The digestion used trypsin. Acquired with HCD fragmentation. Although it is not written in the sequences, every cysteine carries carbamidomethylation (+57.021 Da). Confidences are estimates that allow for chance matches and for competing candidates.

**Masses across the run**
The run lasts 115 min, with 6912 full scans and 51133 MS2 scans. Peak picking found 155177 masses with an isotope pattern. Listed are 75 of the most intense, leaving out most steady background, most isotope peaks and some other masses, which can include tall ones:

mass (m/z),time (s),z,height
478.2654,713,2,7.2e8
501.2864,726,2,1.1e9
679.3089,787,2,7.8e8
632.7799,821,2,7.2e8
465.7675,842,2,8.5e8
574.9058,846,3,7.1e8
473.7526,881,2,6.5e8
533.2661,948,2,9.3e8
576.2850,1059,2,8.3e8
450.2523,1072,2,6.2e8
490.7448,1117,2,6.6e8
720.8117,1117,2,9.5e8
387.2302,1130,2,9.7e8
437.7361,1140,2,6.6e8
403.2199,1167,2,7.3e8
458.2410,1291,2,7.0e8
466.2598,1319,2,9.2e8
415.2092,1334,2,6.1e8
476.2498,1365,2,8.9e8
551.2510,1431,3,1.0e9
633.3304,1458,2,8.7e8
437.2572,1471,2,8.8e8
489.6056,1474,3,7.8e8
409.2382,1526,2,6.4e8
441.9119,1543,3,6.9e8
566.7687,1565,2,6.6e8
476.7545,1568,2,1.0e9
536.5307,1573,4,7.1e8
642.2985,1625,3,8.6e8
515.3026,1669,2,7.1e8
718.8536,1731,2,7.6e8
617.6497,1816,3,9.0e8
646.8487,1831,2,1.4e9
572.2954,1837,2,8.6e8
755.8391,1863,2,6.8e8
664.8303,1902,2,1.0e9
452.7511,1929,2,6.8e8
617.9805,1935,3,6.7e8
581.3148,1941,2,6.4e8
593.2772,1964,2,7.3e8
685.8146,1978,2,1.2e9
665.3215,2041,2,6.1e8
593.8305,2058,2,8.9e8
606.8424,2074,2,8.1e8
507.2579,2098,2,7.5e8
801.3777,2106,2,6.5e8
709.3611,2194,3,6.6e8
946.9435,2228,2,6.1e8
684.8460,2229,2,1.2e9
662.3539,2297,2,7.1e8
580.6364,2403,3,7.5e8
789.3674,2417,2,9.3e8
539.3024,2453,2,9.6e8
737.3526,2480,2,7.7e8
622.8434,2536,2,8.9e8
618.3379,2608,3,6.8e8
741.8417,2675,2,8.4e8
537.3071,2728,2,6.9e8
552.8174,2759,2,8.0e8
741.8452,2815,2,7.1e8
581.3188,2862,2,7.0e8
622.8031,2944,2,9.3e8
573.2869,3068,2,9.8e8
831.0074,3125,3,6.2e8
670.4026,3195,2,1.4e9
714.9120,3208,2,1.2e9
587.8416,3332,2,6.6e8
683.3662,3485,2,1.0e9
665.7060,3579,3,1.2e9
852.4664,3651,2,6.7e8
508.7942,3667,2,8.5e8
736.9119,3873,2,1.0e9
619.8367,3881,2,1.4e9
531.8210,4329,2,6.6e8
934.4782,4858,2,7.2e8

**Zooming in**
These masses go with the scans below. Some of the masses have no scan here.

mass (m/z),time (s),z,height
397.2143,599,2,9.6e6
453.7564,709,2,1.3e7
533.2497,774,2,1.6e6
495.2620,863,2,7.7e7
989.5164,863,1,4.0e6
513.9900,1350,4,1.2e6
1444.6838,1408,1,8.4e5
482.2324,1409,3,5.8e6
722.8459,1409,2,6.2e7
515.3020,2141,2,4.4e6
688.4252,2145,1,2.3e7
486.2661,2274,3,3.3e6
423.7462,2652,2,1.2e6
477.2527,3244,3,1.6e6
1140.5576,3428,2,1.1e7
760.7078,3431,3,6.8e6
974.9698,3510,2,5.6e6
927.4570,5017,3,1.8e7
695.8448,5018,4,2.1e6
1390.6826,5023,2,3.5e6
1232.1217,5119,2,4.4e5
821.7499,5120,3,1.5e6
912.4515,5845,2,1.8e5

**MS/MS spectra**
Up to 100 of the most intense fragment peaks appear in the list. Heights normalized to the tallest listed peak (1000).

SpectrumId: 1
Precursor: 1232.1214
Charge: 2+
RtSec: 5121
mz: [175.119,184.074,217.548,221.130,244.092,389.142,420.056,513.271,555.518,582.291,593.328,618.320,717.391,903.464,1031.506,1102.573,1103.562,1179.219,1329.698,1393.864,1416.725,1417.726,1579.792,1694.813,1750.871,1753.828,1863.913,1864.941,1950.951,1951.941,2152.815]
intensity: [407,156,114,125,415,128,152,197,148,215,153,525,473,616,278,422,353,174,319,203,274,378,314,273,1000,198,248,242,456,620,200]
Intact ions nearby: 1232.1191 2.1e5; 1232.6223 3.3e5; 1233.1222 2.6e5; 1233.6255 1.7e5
Peak assignments: 175.119 = y1, 618.320 = y5, 717.391 = y6, 903.464 = y7, 1102.573 = y9, 1329.698 = y11, 1416.725 = y12, 1579.792 = y13, 1750.871 = y15, 1863.913 = y16, 1950.951 = y17, 513.271 = b5, 582.291 = b6-H2O, 244.092 = int DQ, 1417.726 = y12+i, 1951.941 = y17+i
Rank 1: GVDQLSLGNYSNLAQWVNTLDR
Confidence: 0.99
Other candidates: none

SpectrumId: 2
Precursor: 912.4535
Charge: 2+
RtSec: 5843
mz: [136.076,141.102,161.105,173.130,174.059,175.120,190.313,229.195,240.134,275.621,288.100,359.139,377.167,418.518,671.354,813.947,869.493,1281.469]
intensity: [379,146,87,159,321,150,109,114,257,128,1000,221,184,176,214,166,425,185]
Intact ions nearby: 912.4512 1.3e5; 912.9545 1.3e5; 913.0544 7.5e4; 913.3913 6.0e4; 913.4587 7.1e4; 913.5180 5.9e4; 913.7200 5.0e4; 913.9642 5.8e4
Peak assignments: 377.167 = y3, 174.059 = b1, 288.100 = b2, 359.139 = b3, 240.134 = int APA
Rank 1: (ac)-MNAPAAFESFLLLDDK
Confidence: 0.90
Other candidates: none

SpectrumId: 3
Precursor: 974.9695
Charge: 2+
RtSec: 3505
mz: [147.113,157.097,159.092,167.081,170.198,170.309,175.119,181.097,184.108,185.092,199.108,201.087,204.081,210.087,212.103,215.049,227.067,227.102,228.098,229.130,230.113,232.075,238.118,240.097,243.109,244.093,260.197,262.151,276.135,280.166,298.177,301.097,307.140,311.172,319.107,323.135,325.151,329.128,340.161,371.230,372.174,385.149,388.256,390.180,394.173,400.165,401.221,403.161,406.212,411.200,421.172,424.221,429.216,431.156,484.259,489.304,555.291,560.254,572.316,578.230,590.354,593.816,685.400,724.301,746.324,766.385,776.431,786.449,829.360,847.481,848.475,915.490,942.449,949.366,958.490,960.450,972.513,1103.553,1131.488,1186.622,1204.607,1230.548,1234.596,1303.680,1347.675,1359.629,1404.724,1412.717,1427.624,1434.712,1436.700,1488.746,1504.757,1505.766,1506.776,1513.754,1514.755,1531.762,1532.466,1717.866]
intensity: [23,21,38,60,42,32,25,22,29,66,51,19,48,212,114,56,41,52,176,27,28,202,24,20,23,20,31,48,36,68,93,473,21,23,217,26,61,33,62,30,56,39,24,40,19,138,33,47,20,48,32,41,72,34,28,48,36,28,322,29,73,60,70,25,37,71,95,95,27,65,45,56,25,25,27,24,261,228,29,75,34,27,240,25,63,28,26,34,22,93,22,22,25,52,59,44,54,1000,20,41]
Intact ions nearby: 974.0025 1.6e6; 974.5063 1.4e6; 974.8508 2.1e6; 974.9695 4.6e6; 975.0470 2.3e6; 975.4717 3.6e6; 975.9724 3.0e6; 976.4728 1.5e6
Peak assignments: 175.119 = y1, 262.151 = y2, 572.316 = y5, 685.400 = y6, 786.449 = y7, 915.490 = y8, 972.513 = y9, 1103.553 = y10, 1234.596 = y11, 1347.675 = y12, 1434.712 = y13, 1531.762 = y14, 766.385 = y14²⁺, 1717.866 = y16, 232.075 = b2, 319.107 = b3, 555.291 = y5-NH3, 1513.754 = y14-H2O, 301.097 = b3-H2O, 400.165 = b4-H2O, 204.081 = a2, 157.097 = int PS-CO, 167.081 = int PS-H2O, 184.108 = int PN-CO, 185.092 = int PS, 212.103 = int PN, 280.166 = int PSL-H2O, 298.177 = int PSL, 311.172 = int PNV, 429.216 = int PSLM, 560.254 = int PSLMM, 1514.755 = y14-H2O+i
Rank 1: ACSVPSLMMGETLPNVSR
Confidence: 0.99
Other candidates: none

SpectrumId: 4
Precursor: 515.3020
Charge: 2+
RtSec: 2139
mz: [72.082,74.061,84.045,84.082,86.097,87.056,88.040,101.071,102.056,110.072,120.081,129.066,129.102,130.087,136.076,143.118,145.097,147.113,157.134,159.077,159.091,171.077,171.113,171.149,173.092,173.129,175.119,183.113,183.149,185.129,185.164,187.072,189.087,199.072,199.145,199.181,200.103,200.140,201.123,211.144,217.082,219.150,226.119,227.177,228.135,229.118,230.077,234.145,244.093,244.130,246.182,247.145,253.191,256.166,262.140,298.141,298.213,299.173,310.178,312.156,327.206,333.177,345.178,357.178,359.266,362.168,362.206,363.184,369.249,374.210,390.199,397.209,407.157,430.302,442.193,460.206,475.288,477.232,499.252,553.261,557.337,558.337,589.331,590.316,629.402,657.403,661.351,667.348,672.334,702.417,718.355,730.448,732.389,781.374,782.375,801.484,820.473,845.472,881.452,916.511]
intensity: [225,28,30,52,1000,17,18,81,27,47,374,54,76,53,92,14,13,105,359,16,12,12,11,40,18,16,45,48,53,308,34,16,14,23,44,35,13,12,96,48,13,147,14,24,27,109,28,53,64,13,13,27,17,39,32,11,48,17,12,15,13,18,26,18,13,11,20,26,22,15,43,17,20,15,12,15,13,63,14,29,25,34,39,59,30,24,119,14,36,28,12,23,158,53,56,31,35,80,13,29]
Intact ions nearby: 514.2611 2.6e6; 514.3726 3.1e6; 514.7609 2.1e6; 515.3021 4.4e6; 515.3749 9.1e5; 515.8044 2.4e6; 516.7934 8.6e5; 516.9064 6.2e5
Peak assignments: 147.113 = y1, 234.145 = y2, 363.184 = y3, 477.232 = y4, 590.316 = y5, 661.351 = y6, 732.389 = y7, 845.472 = y8, 185.129 = b2, 298.213 = b3, 369.249 = b4, 129.102 = y1-H2O, 130.087 = y1-NH3, 345.178 = y3-H2O, 460.206 = y4-NH3, 157.134 = a2, 189.087 = int ES-CO, 199.072 = int ES-H2O, 199.181 = int LL-CO, 200.140 = int LN-CO, 217.082 = int ES, 227.177 = int LL, 228.135 = int LN, 244.093 = int NE, 256.166 = int LAA, 299.173 = int ALN, 357.178 = int LNE, 84.045 = E-H2O immonium, 84.082 = K-NH3 immonium, 86.097 = L/I immonium, 87.056 = N immonium, 102.056 = E immonium
Rank 1: ALLAALNESK
Confidence: 0.99
Other candidates: none
Likely also present: FVDLYGADK, charge 2, m/z 514.26; its peaks: 247.145 = b2, 262.140 = y2, 333.177 = y3, 362.168 = b3, 390.199 = y4, 553.261 = y5, 781.374 = y7

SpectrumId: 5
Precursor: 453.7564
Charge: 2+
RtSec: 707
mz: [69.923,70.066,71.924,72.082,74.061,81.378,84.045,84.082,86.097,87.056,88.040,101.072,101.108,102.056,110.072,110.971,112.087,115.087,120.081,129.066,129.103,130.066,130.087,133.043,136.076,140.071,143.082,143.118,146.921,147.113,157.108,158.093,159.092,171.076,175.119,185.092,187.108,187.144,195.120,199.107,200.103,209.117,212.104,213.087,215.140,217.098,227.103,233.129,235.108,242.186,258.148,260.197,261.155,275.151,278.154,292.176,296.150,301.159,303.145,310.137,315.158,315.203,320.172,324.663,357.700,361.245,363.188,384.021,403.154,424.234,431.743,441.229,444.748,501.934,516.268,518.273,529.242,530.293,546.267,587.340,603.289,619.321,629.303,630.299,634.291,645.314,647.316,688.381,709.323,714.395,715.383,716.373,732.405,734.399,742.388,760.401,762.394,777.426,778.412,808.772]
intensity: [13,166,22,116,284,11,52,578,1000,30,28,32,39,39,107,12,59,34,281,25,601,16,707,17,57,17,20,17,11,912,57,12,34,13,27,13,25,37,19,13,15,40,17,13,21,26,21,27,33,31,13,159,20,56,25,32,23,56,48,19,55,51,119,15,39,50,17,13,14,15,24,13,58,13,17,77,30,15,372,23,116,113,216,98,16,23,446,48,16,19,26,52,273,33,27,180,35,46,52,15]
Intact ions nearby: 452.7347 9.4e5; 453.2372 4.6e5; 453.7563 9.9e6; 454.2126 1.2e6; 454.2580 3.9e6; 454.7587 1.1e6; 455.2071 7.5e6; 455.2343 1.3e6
Peak assignments: 147.113 = y1, 260.197 = y2, 361.245 = y3, 587.340 = y5, 320.172 = b2, 546.267 = b4, 647.316 = b5, 760.401 = b6, 129.103 = y1-H2O, 130.087 = y1-NH3, 242.186 = y2-H2O, 303.145 = b2-NH3, 529.242 = b4-NH3, 629.303 = b5-H2O, 315.158 = b5-H2O²⁺, 742.388 = b6-H2O, 292.176 = a2, 518.273 = a4, 619.321 = a5, 732.405 = a6, 444.748 = precursor-H2O²⁺, 187.144 = int TL-CO, 199.107 = int PE-CO, 215.140 = int TL, 227.103 = int PE, 70.066 = P immonium, 74.061 = T immonium, 84.045 = E-H2O immonium, 84.082 = K-NH3 immonium, 86.097 = L/I immonium, 101.108 = K immonium, 102.056 = E immonium, 112.087 = R-NH3 immonium, 136.076 = Y immonium
Rank 1: RYPETLK
Confidence: 0.85
Other candidates: something else (prob. 0.15)

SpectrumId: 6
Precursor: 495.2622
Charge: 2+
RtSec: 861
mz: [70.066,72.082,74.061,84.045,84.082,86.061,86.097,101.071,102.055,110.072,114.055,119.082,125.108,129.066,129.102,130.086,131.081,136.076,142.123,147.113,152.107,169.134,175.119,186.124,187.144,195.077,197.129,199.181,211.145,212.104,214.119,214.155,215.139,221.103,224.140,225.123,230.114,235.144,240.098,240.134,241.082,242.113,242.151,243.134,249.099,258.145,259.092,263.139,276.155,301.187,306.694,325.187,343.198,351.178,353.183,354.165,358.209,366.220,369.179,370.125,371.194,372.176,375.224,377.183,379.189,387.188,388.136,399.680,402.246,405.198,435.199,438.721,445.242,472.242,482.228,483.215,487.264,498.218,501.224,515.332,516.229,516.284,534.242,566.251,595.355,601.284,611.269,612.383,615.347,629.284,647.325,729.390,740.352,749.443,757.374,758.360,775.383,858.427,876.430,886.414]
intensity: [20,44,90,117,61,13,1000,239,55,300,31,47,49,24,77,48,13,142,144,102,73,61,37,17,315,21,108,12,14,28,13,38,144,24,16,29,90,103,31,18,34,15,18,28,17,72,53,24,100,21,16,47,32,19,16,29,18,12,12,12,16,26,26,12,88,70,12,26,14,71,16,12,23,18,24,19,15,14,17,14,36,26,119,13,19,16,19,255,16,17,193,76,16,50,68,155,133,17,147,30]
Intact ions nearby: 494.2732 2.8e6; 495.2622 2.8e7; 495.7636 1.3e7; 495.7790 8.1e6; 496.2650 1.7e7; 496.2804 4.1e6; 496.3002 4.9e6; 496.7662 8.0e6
Peak assignments: 147.113 = y1, 276.155 = y2, 405.198 = y3, 534.242 = y4, 647.325 = y5, 775.383 = y6, 876.430 = y7, 438.721 = y7²⁺, 215.139 = b2, 343.198 = b3, 129.102 = y1-H2O, 130.086 = y1-NH3, 258.145 = y2-H2O, 387.188 = y3-H2O, 516.229 = y4-H2O, 757.374 = y6-H2O, 758.360 = y6-NH3, 379.189 = y6-H2O²⁺, 858.427 = y7-H2O, 197.129 = b2-H2O, 325.187 = b3-H2O, 187.144 = a2, 212.104 = int TQ-H2O, 214.155 = int QL-CO, 225.123 = int LE-H2O, 230.114 = int TQ, 241.082 = int EE-H2O, 242.151 = int QL, 243.134 = int LE, 259.092 = int EE, 353.183 = int QLE-H2O, 354.165 = int LEE-H2O, 370.125 = int EEE-H2O, 371.194 = int QLE, 372.176 = int LEE, 388.136 = int EEE, 472.242 = int TQLE, 74.061 = T immonium, 84.045 = E-H2O immonium, 84.082 = K-NH3 immonium, 86.097 = L/I immonium, 101.071 = Q immonium, 102.055 = E immonium
Rank 1: LTQLEEEK
Confidence: 0.99
Other candidates: none

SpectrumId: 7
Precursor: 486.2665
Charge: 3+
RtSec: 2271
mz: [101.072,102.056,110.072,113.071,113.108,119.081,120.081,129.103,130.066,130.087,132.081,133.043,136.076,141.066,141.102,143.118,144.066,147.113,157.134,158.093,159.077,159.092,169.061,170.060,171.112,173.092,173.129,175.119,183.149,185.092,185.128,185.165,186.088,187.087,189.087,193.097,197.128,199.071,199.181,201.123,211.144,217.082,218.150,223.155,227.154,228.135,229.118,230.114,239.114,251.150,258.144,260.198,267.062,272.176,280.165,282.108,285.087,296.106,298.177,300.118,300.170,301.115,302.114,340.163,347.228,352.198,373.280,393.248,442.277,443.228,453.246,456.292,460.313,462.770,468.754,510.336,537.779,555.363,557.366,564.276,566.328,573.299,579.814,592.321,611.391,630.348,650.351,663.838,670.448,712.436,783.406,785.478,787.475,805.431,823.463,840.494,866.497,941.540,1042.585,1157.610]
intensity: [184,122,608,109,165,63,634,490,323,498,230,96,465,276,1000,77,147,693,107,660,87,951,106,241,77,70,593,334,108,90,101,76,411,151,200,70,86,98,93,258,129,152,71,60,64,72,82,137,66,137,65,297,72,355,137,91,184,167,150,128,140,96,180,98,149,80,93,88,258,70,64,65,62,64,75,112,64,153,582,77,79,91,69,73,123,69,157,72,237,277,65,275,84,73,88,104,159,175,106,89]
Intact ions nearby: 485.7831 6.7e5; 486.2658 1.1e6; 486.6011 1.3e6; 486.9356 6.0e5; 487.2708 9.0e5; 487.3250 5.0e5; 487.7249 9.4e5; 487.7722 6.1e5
Peak assignments: 147.113 = y1, 260.198 = y2, 373.280 = y3, 510.336 = y4, 611.391 = y5, 712.436 = y6, 840.494 = y7, 941.540 = y8, 1042.585 = y9, 1157.610 = y10, 300.170 = b2, 129.103 = y1-H2O, 130.087 = y1-NH3, 823.463 = y7-NH3, 663.838 = y11-NH3²⁺, 272.176 = a2, 340.163 = int TTH, 352.198 = int THI, 453.246 = int TTHI, 101.072 = Q immonium, 110.072 = H immonium, 159.092 = W immonium
Rank 1: IWDTTQTTHILK
Confidence: 0.99
Other candidates: none

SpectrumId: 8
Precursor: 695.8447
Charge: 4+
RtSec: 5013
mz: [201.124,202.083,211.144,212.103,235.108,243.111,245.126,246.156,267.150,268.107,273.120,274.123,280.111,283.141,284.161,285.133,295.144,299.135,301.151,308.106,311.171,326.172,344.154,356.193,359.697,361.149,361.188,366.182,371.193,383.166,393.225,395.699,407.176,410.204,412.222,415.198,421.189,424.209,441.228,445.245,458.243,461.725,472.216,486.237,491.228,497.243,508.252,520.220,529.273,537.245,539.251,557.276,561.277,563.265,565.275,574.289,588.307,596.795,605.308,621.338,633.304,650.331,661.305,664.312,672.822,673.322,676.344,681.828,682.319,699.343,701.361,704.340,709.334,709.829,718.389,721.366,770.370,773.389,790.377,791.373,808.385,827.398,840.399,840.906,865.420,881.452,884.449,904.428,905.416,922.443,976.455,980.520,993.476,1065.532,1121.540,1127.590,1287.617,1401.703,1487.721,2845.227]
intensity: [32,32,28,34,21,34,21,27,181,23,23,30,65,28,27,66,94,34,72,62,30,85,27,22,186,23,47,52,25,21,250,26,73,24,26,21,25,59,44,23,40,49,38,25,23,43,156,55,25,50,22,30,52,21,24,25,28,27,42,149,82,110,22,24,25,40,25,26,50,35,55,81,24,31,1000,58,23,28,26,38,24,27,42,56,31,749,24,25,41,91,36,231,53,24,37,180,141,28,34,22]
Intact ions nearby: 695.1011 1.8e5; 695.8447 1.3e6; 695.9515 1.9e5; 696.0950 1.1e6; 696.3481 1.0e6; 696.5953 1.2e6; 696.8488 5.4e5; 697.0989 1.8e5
Peak assignments: 246.156 = y2, 393.225 = y3, 508.252 = y4, 621.338 = y5, 311.171 = y5²⁺, 718.389 = y6, 359.697 = y6²⁺, 881.452 = y7, 441.228 = y7²⁺, 980.520 = y8, 1127.590 = y9, 1287.617 = y10, 295.144 = b2, 366.182 = b3, 537.245 = b5, 650.331 = b6, 721.366 = b7, 865.420 = b9, 922.443 = b10, 993.476 = b11, 1121.540 = b13, 491.228 = y4-NH3, 701.361 = y6-NH3, 520.220 = b5-NH3, 633.304 = b6-NH3, 704.340 = b7-NH3, 791.373 = b8-NH3, 904.428 = b10-H2O, 905.416 = b10-NH3, 976.455 = b11-NH3, 267.150 = a2, 201.124 = int SL, 202.083 = int SGG, 211.144 = int PL, 243.111 = int AGN, 273.120 = int ASGG, 274.123 = int LC, 280.111 = int CF-CO, 301.151 = int AGAT, 308.106 = int CF, 326.172 = int PLD, 356.193 = int AGNL, 407.176 = int CFV, 421.189 = int LCF
Rank 1: FFAGNLASGGAAGATSLCFVYPLDFAR
Confidence: 0.99
Other candidates: none

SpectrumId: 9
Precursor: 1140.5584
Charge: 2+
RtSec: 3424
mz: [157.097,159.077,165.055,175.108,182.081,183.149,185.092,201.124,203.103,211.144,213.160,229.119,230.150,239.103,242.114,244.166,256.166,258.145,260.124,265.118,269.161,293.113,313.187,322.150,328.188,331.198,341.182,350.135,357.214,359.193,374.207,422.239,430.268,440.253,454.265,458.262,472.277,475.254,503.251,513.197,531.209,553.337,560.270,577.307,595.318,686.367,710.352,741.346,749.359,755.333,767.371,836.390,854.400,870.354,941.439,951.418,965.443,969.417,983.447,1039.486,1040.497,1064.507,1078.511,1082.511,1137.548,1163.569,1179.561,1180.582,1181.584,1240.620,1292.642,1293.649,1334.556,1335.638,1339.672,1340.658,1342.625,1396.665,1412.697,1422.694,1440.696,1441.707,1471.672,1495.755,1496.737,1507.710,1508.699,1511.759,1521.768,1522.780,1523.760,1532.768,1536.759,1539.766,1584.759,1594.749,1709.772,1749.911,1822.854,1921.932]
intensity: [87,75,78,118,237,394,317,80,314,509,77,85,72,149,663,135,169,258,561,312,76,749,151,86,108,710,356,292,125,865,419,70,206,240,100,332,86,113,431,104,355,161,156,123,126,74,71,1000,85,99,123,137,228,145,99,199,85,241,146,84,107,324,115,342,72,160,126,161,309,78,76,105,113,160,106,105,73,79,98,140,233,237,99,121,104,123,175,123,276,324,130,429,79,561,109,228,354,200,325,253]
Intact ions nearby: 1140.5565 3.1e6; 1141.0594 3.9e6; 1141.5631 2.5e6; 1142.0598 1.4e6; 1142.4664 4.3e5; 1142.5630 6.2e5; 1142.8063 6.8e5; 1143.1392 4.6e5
Peak assignments: 182.081 = y1, 239.103 = y2, 531.209 = y4, 741.346 = y6, 1078.511 = y9, 1179.561 = y10, 1507.710 = y14, 1594.749 = y15, 1709.772 = y16, 1822.854 = y17, 1921.932 = y18, 203.103 = b2, 260.124 = b3, 359.193 = b4, 458.262 = b5, 686.367 = b7, 1440.696 = b15, 1539.766 = b16, 1749.911 = b18, 350.135 = y3-H2O, 513.197 = y4-H2O, 185.092 = b2-H2O, 242.114 = b3-H2O, 341.182 = b4-H2O, 440.253 = b5-H2O, 553.337 = b6-H2O, 1422.694 = b15-H2O, 1521.768 = b16-H2O, 175.108 = a2, 331.198 = a4, 430.268 = a5, 1412.697 = a15, 157.097 = int GV, 159.077 = int TG, 183.149 = int PI-CO, 201.124 = int VT, 211.144 = int PI, 213.160 = int VL, 229.119 = int LD, 256.166 = int GVV, 258.145 = int TGV, 265.118 = int YE-CO, 293.113 = int YE, 328.188 = int VLD, 357.214 = int TGVV, 374.207 = int PIY, 503.251 = int PIYE, 560.270 = int PIYEG, 1441.707 = b15+i, 1522.780 = b16-H2O+i
Rank 1: TTGVVLDSGDGVTHTVPIYEGY
Confidence: 0.99
Other candidates: none

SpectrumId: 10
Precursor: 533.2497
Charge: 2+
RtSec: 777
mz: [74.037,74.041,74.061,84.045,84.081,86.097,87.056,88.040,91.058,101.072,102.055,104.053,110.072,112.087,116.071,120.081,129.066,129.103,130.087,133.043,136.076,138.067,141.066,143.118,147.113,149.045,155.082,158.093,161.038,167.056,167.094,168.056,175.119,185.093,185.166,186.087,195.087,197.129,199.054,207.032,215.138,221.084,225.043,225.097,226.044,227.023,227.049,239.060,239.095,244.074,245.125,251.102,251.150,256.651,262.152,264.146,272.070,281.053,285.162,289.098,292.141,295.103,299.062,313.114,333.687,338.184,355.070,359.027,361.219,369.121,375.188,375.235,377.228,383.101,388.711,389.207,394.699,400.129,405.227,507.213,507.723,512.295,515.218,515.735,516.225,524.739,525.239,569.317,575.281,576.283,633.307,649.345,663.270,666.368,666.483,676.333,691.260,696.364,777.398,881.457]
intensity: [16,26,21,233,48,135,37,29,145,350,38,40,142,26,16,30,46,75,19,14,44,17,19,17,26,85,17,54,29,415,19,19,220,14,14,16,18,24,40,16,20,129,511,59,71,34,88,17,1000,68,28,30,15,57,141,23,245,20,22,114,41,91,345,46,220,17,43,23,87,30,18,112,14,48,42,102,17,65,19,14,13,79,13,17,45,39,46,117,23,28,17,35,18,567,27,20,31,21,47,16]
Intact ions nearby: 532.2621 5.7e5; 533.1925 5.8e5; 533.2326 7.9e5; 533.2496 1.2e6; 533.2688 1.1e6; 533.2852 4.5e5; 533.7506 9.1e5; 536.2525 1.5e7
Peak assignments: 175.119 = y1, 262.152 = y2, 375.235 = y3, 512.295 = y4, 256.651 = y4²⁺, 569.317 = y5, 285.162 = y5²⁺, 666.368 = y6, 333.687 = y6²⁺, 777.398 = y7, 389.207 = y7²⁺, 289.098 = b2, 400.129 = b3, 691.260 = b6, 158.093 = y1-NH3, 245.125 = y2-NH3, 649.345 = y6-NH3, 272.070 = b2-NH3, 383.101 = b3-NH3, 133.043 = a1, 663.270 = a6, 524.739 = precursor-NH3²⁺, 292.141 = int PGH, 338.184 = int HIS, 405.227 = int PGHI, 84.045 = Q-NH3 immonium, 86.097 = L/I immonium, 101.072 = Q immonium, 110.072 = H immonium, 112.087 = R-NH3 immonium, 525.239 = precursor-NH3²⁺+i
Rank 1: CQQ(-nh3)PGHISR
Confidence: 0.75
Other candidates: something else (prob. 0.25)

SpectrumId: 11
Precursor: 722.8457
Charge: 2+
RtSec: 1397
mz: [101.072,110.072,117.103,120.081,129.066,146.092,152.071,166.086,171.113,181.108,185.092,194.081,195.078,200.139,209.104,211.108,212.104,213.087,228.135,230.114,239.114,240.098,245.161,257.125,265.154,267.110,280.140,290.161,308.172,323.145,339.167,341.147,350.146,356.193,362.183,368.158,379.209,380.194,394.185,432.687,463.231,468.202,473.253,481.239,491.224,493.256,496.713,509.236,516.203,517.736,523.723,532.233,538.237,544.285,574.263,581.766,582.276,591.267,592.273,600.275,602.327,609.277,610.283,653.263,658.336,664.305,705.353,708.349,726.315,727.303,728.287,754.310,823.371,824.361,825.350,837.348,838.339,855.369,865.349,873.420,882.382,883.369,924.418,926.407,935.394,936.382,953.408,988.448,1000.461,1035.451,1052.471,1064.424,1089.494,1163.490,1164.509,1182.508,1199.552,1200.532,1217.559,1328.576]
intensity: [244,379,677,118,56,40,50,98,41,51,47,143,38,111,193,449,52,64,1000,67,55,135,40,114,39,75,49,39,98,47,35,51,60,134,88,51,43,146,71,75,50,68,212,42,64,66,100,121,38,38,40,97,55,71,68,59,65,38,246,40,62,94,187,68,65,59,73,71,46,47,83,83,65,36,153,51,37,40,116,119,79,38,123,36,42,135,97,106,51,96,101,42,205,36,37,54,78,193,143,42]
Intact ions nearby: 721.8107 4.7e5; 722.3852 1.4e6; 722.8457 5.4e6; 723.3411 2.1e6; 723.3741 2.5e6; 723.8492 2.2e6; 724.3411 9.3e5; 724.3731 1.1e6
Peak assignments: 166.086 = y1, 265.154 = y2, 473.253 = y4, 544.285 = y5, 658.336 = y6, 873.420 = y8, 988.448 = y9, 1089.494 = y10, 1217.559 = y11, 609.277 = y11²⁺, 228.135 = b2, 356.193 = b3, 1199.552 = y11-H2O, 1200.532 = y11-NH3, 600.275 = y11-H2O²⁺, 1328.576 = y12-NH3, 664.305 = y12-H2O²⁺, 211.108 = b2-NH3, 339.167 = b3-NH3, 581.766 = b11-H2O²⁺, 200.139 = a2, 280.140 = int AHA, 308.172 = int HAV, 323.145 = int NAH, 379.209 = int AHAV, 394.185 = int NAHA, 101.072 = Q immonium, 110.072 = H immonium, 120.081 = F immonium
Rank 1: VQQTDSQNAHAVF
Confidence: 0.99
Other candidates: none

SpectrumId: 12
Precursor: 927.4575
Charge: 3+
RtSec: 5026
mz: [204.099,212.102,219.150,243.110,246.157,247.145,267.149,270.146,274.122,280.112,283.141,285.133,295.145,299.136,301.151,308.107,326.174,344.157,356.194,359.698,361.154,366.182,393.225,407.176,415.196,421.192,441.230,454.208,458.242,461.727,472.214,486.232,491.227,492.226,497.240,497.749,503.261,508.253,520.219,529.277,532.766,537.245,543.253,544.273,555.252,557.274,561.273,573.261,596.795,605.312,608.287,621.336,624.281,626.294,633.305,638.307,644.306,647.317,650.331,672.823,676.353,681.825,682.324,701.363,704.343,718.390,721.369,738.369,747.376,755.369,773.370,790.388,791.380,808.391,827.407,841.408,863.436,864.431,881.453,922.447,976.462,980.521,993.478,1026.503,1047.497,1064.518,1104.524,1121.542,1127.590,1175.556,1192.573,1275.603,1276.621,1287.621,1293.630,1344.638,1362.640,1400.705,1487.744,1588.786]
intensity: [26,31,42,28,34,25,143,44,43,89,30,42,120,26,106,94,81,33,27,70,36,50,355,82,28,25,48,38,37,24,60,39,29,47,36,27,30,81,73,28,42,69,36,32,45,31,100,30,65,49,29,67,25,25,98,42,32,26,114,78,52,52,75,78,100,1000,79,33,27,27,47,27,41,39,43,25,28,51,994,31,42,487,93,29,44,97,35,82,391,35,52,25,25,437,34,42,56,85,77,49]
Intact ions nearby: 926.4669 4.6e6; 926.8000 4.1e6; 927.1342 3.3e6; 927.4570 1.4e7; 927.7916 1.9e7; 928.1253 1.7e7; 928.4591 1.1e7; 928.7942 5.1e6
The same neutral mass as scan 8, at another charge and at about the same time. Shared peaks include scan 8's y5, y6, y6²⁺, y7, y7²⁺, y8, y9 and y10.
Peak assignments: 246.157 = y2, 393.225 = y3, 508.253 = y4, 621.336 = y5, 718.390 = y6, 359.698 = y6²⁺, 881.453 = y7, 441.230 = y7²⁺, 980.521 = y8, 1127.590 = y9, 1287.621 = y10, 1400.705 = y11, 1487.744 = y12, 1588.786 = y13, 295.145 = b2, 366.182 = b3, 537.245 = b5, 650.331 = b6, 721.369 = b7, 922.447 = b10, 993.478 = b11, 1064.518 = b12, 1121.542 = b13, 1192.573 = b14, 1293.630 = b15, 491.227 = y4-NH3, 701.363 = y6-NH3, 863.436 = y7-H2O, 864.431 = y7-NH3, 520.219 = b5-NH3, 633.305 = b6-NH3, 704.343 = b7-NH3, 790.388 = b8-H2O, 791.380 = b8-NH3, 976.462 = b11-NH3, 1047.497 = b12-NH3, 1175.556 = b14-NH3, 1275.603 = b15-H2O, 1362.640 = b16-H2O, 267.149 = a2, 219.150 = int FV-CO, 243.110 = int AGN, 247.145 = int FV, 274.122 = int LC, 280.112 = int CF-CO, 301.151 = int AGAT, 308.107 = int CF, 326.174 = int PLD, 356.194 = int AGNL, 361.154 = int SLC, 407.176 = int CFV, 421.192 = int LCF
Rank 1: FFAGNLASGGAAGATSLCFVYPLDFAR
Confidence: 0.99
Other candidates: none

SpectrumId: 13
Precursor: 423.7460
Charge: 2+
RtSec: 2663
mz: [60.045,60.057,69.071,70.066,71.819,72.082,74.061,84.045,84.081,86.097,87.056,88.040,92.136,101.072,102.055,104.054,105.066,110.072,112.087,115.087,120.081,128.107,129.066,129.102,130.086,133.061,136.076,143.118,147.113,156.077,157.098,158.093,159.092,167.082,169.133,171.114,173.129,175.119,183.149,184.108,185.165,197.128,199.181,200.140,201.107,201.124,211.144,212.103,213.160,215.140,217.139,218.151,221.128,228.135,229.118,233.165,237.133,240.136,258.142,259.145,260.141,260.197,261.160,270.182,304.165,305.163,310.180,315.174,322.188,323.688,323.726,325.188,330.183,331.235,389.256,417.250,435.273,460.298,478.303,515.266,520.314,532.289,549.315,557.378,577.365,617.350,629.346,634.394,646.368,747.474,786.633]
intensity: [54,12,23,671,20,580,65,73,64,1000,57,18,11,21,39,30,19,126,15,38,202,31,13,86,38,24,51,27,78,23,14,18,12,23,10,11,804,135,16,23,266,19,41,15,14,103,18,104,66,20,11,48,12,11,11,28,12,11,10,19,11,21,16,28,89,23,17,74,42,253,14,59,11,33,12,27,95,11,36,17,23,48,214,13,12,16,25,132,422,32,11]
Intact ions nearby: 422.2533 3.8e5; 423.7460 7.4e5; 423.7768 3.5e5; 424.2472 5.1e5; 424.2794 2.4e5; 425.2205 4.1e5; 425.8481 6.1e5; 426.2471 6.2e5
Peak assignments: 175.119 = y1, 322.188 = y2, 435.273 = y3, 549.315 = y4, 646.368 = y5, 323.688 = y5²⁺, 201.124 = b2, 158.093 = y1-NH3, 305.163 = y2-NH3, 532.289 = y4-NH3, 629.346 = y5-NH3, 315.174 = y5-NH3²⁺, 60.045 = a1, 173.129 = a2, 270.182 = a3, 183.149 = int IP-CO, 184.108 = int PN-CO, 200.140 = int NL-CO, 211.144 = int IP, 212.103 = int PN, 228.135 = int NL, 233.165 = int LF-CO, 261.160 = int LF, 325.188 = int IPN, 70.066 = P immonium, 86.097 = L/I immonium, 87.056 = N immonium, 112.087 = R-NH3 immonium, 120.081 = F immonium
Rank 1: SIPNLFR
Confidence: 0.98
Other candidates: none

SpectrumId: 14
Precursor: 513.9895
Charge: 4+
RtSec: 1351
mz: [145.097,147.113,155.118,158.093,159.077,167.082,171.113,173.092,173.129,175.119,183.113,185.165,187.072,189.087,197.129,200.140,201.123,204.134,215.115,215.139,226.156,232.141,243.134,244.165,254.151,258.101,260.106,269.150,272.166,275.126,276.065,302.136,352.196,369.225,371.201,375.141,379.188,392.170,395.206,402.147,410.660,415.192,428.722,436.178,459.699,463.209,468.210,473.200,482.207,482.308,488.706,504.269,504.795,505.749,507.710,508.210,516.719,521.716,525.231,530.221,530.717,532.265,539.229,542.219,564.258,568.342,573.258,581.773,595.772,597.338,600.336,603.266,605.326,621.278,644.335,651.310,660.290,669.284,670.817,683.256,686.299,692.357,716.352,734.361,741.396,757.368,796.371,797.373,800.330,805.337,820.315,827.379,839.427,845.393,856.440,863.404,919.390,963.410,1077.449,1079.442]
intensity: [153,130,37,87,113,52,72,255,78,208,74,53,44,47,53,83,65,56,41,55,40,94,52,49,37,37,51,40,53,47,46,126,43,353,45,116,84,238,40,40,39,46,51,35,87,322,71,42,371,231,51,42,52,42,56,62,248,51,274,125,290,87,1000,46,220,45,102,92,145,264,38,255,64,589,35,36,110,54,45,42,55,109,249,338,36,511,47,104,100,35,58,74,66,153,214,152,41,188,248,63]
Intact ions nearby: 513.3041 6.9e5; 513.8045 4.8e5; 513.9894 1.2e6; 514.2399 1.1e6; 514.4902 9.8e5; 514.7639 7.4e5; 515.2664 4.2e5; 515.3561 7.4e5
Peak assignments: 175.119 = y1, 232.141 = y2, 392.170 = y3, 463.209 = y4, 564.258 = y5, 621.278 = y6, 734.361 = y7, 863.404 = y8, 159.077 = b2, 395.206 = b4, 532.265 = b5, 963.410 = b9, 482.207 = b9²⁺, 1077.449 = b10, 539.229 = b10²⁺, 595.772 = b11²⁺, 660.290 = b12²⁺, 158.093 = y1-NH3, 215.115 = y2-NH3, 375.141 = y3-NH3, 603.266 = y6-H2O, 302.136 = y6-H2O²⁺, 716.352 = y7-H2O, 845.393 = y8-H2O, 473.200 = b9-H2O²⁺, 530.221 = b10-H2O²⁺, 530.717 = b10-NH3²⁺, 504.269 = a5, 145.097 = int TA-CO, 171.113 = int LG, 173.092 = int TA, 215.139 = int IE-CO, 243.134 = int IE, 275.126 = int HH
Rank 1: TGVHHYN(-nh3)GNNIELGTACGR
Confidence: 0.35
Other candidates: TGVHHYNGN(-nh3)NIELGTACGR (prob. 0.35); something else (prob. 0.30)

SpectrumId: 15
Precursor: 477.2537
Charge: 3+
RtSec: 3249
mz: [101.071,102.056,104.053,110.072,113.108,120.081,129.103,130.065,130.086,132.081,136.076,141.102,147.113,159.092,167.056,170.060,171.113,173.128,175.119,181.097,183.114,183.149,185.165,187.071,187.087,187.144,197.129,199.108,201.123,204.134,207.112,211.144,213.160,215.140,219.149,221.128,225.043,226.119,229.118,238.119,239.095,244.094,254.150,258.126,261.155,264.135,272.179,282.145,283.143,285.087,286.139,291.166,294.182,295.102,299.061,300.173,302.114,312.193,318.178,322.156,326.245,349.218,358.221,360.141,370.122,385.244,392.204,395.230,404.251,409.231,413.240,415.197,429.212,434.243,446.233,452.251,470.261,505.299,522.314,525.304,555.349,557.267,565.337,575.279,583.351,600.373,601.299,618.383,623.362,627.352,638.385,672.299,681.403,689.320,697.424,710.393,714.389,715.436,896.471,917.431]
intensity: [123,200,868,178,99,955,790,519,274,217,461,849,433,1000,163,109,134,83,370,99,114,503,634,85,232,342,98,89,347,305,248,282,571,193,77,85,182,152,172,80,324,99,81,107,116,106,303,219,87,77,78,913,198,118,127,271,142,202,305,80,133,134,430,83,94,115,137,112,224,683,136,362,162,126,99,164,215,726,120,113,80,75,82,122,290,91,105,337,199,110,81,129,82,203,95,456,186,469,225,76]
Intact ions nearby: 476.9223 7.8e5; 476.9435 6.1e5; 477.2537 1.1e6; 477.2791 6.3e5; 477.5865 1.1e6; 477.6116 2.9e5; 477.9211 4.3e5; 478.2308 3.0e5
Peak assignments: 175.119 = y1, 409.231 = y3, 522.314 = y4, 623.362 = y5, 710.393 = y6, 896.471 = y7, 300.173 = b2, 392.204 = y3-NH3, 272.179 = a2, 110.072 = H immonium, 136.076 = Y immonium, 159.092 = W immonium
Rank 1: LWAYWSTLPHR
Confidence: 0.95
Other candidates: none
Likely also present: IPTTIGMPLTISGK, charge 3, m/z 476.94; its peaks: 147.113 = y1, 204.134 = y2, 211.144 = b2, 291.166 = y3, 312.193 = b3, 404.251 = y4, 413.240 = b4, 505.299 = y5, 618.383 = y6, 714.389 = b7, 715.436 = y7

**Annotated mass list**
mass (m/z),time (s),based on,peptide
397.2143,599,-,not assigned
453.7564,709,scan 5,RYPETLK
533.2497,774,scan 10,CQQ(-nh3)PGHISR (uncertain)
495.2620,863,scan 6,LTQLEEEK
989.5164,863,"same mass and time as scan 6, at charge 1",LTQLEEEK
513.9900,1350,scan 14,TGVHHYN(-nh3)GNNIELGTACGR (only a guess)
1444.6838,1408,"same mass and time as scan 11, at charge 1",VQQTDSQNAHAVF
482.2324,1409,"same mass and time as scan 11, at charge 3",VQQTDSQNAHAVF
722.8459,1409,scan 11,VQQTDSQNAHAVF
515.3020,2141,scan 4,ALLAALNESK
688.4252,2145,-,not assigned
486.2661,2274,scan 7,IWDTTQTTHILK
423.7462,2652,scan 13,SIPNLFR
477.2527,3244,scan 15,LWAYWSTLPHR
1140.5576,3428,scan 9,TTGVVLDSGDGVTHTVPIYEGY
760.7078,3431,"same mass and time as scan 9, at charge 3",TTGVVLDSGDGVTHTVPIYEGY
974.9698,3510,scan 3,ACSVPSLMMGETLPNVSR
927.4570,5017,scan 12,FFAGNLASGGAAGATSLCFVYPLDFAR
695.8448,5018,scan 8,FFAGNLASGGAAGATSLCFVYPLDFAR
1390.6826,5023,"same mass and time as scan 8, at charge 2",FFAGNLASGGAAGATSLCFVYPLDFAR
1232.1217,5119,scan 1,GVDQLSLGNYSNLAQWVNTLDR
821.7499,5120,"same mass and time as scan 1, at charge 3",GVDQLSLGNYSNLAQWVNTLDR
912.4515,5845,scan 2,(ac)-MNAPAAFESFLLLDDK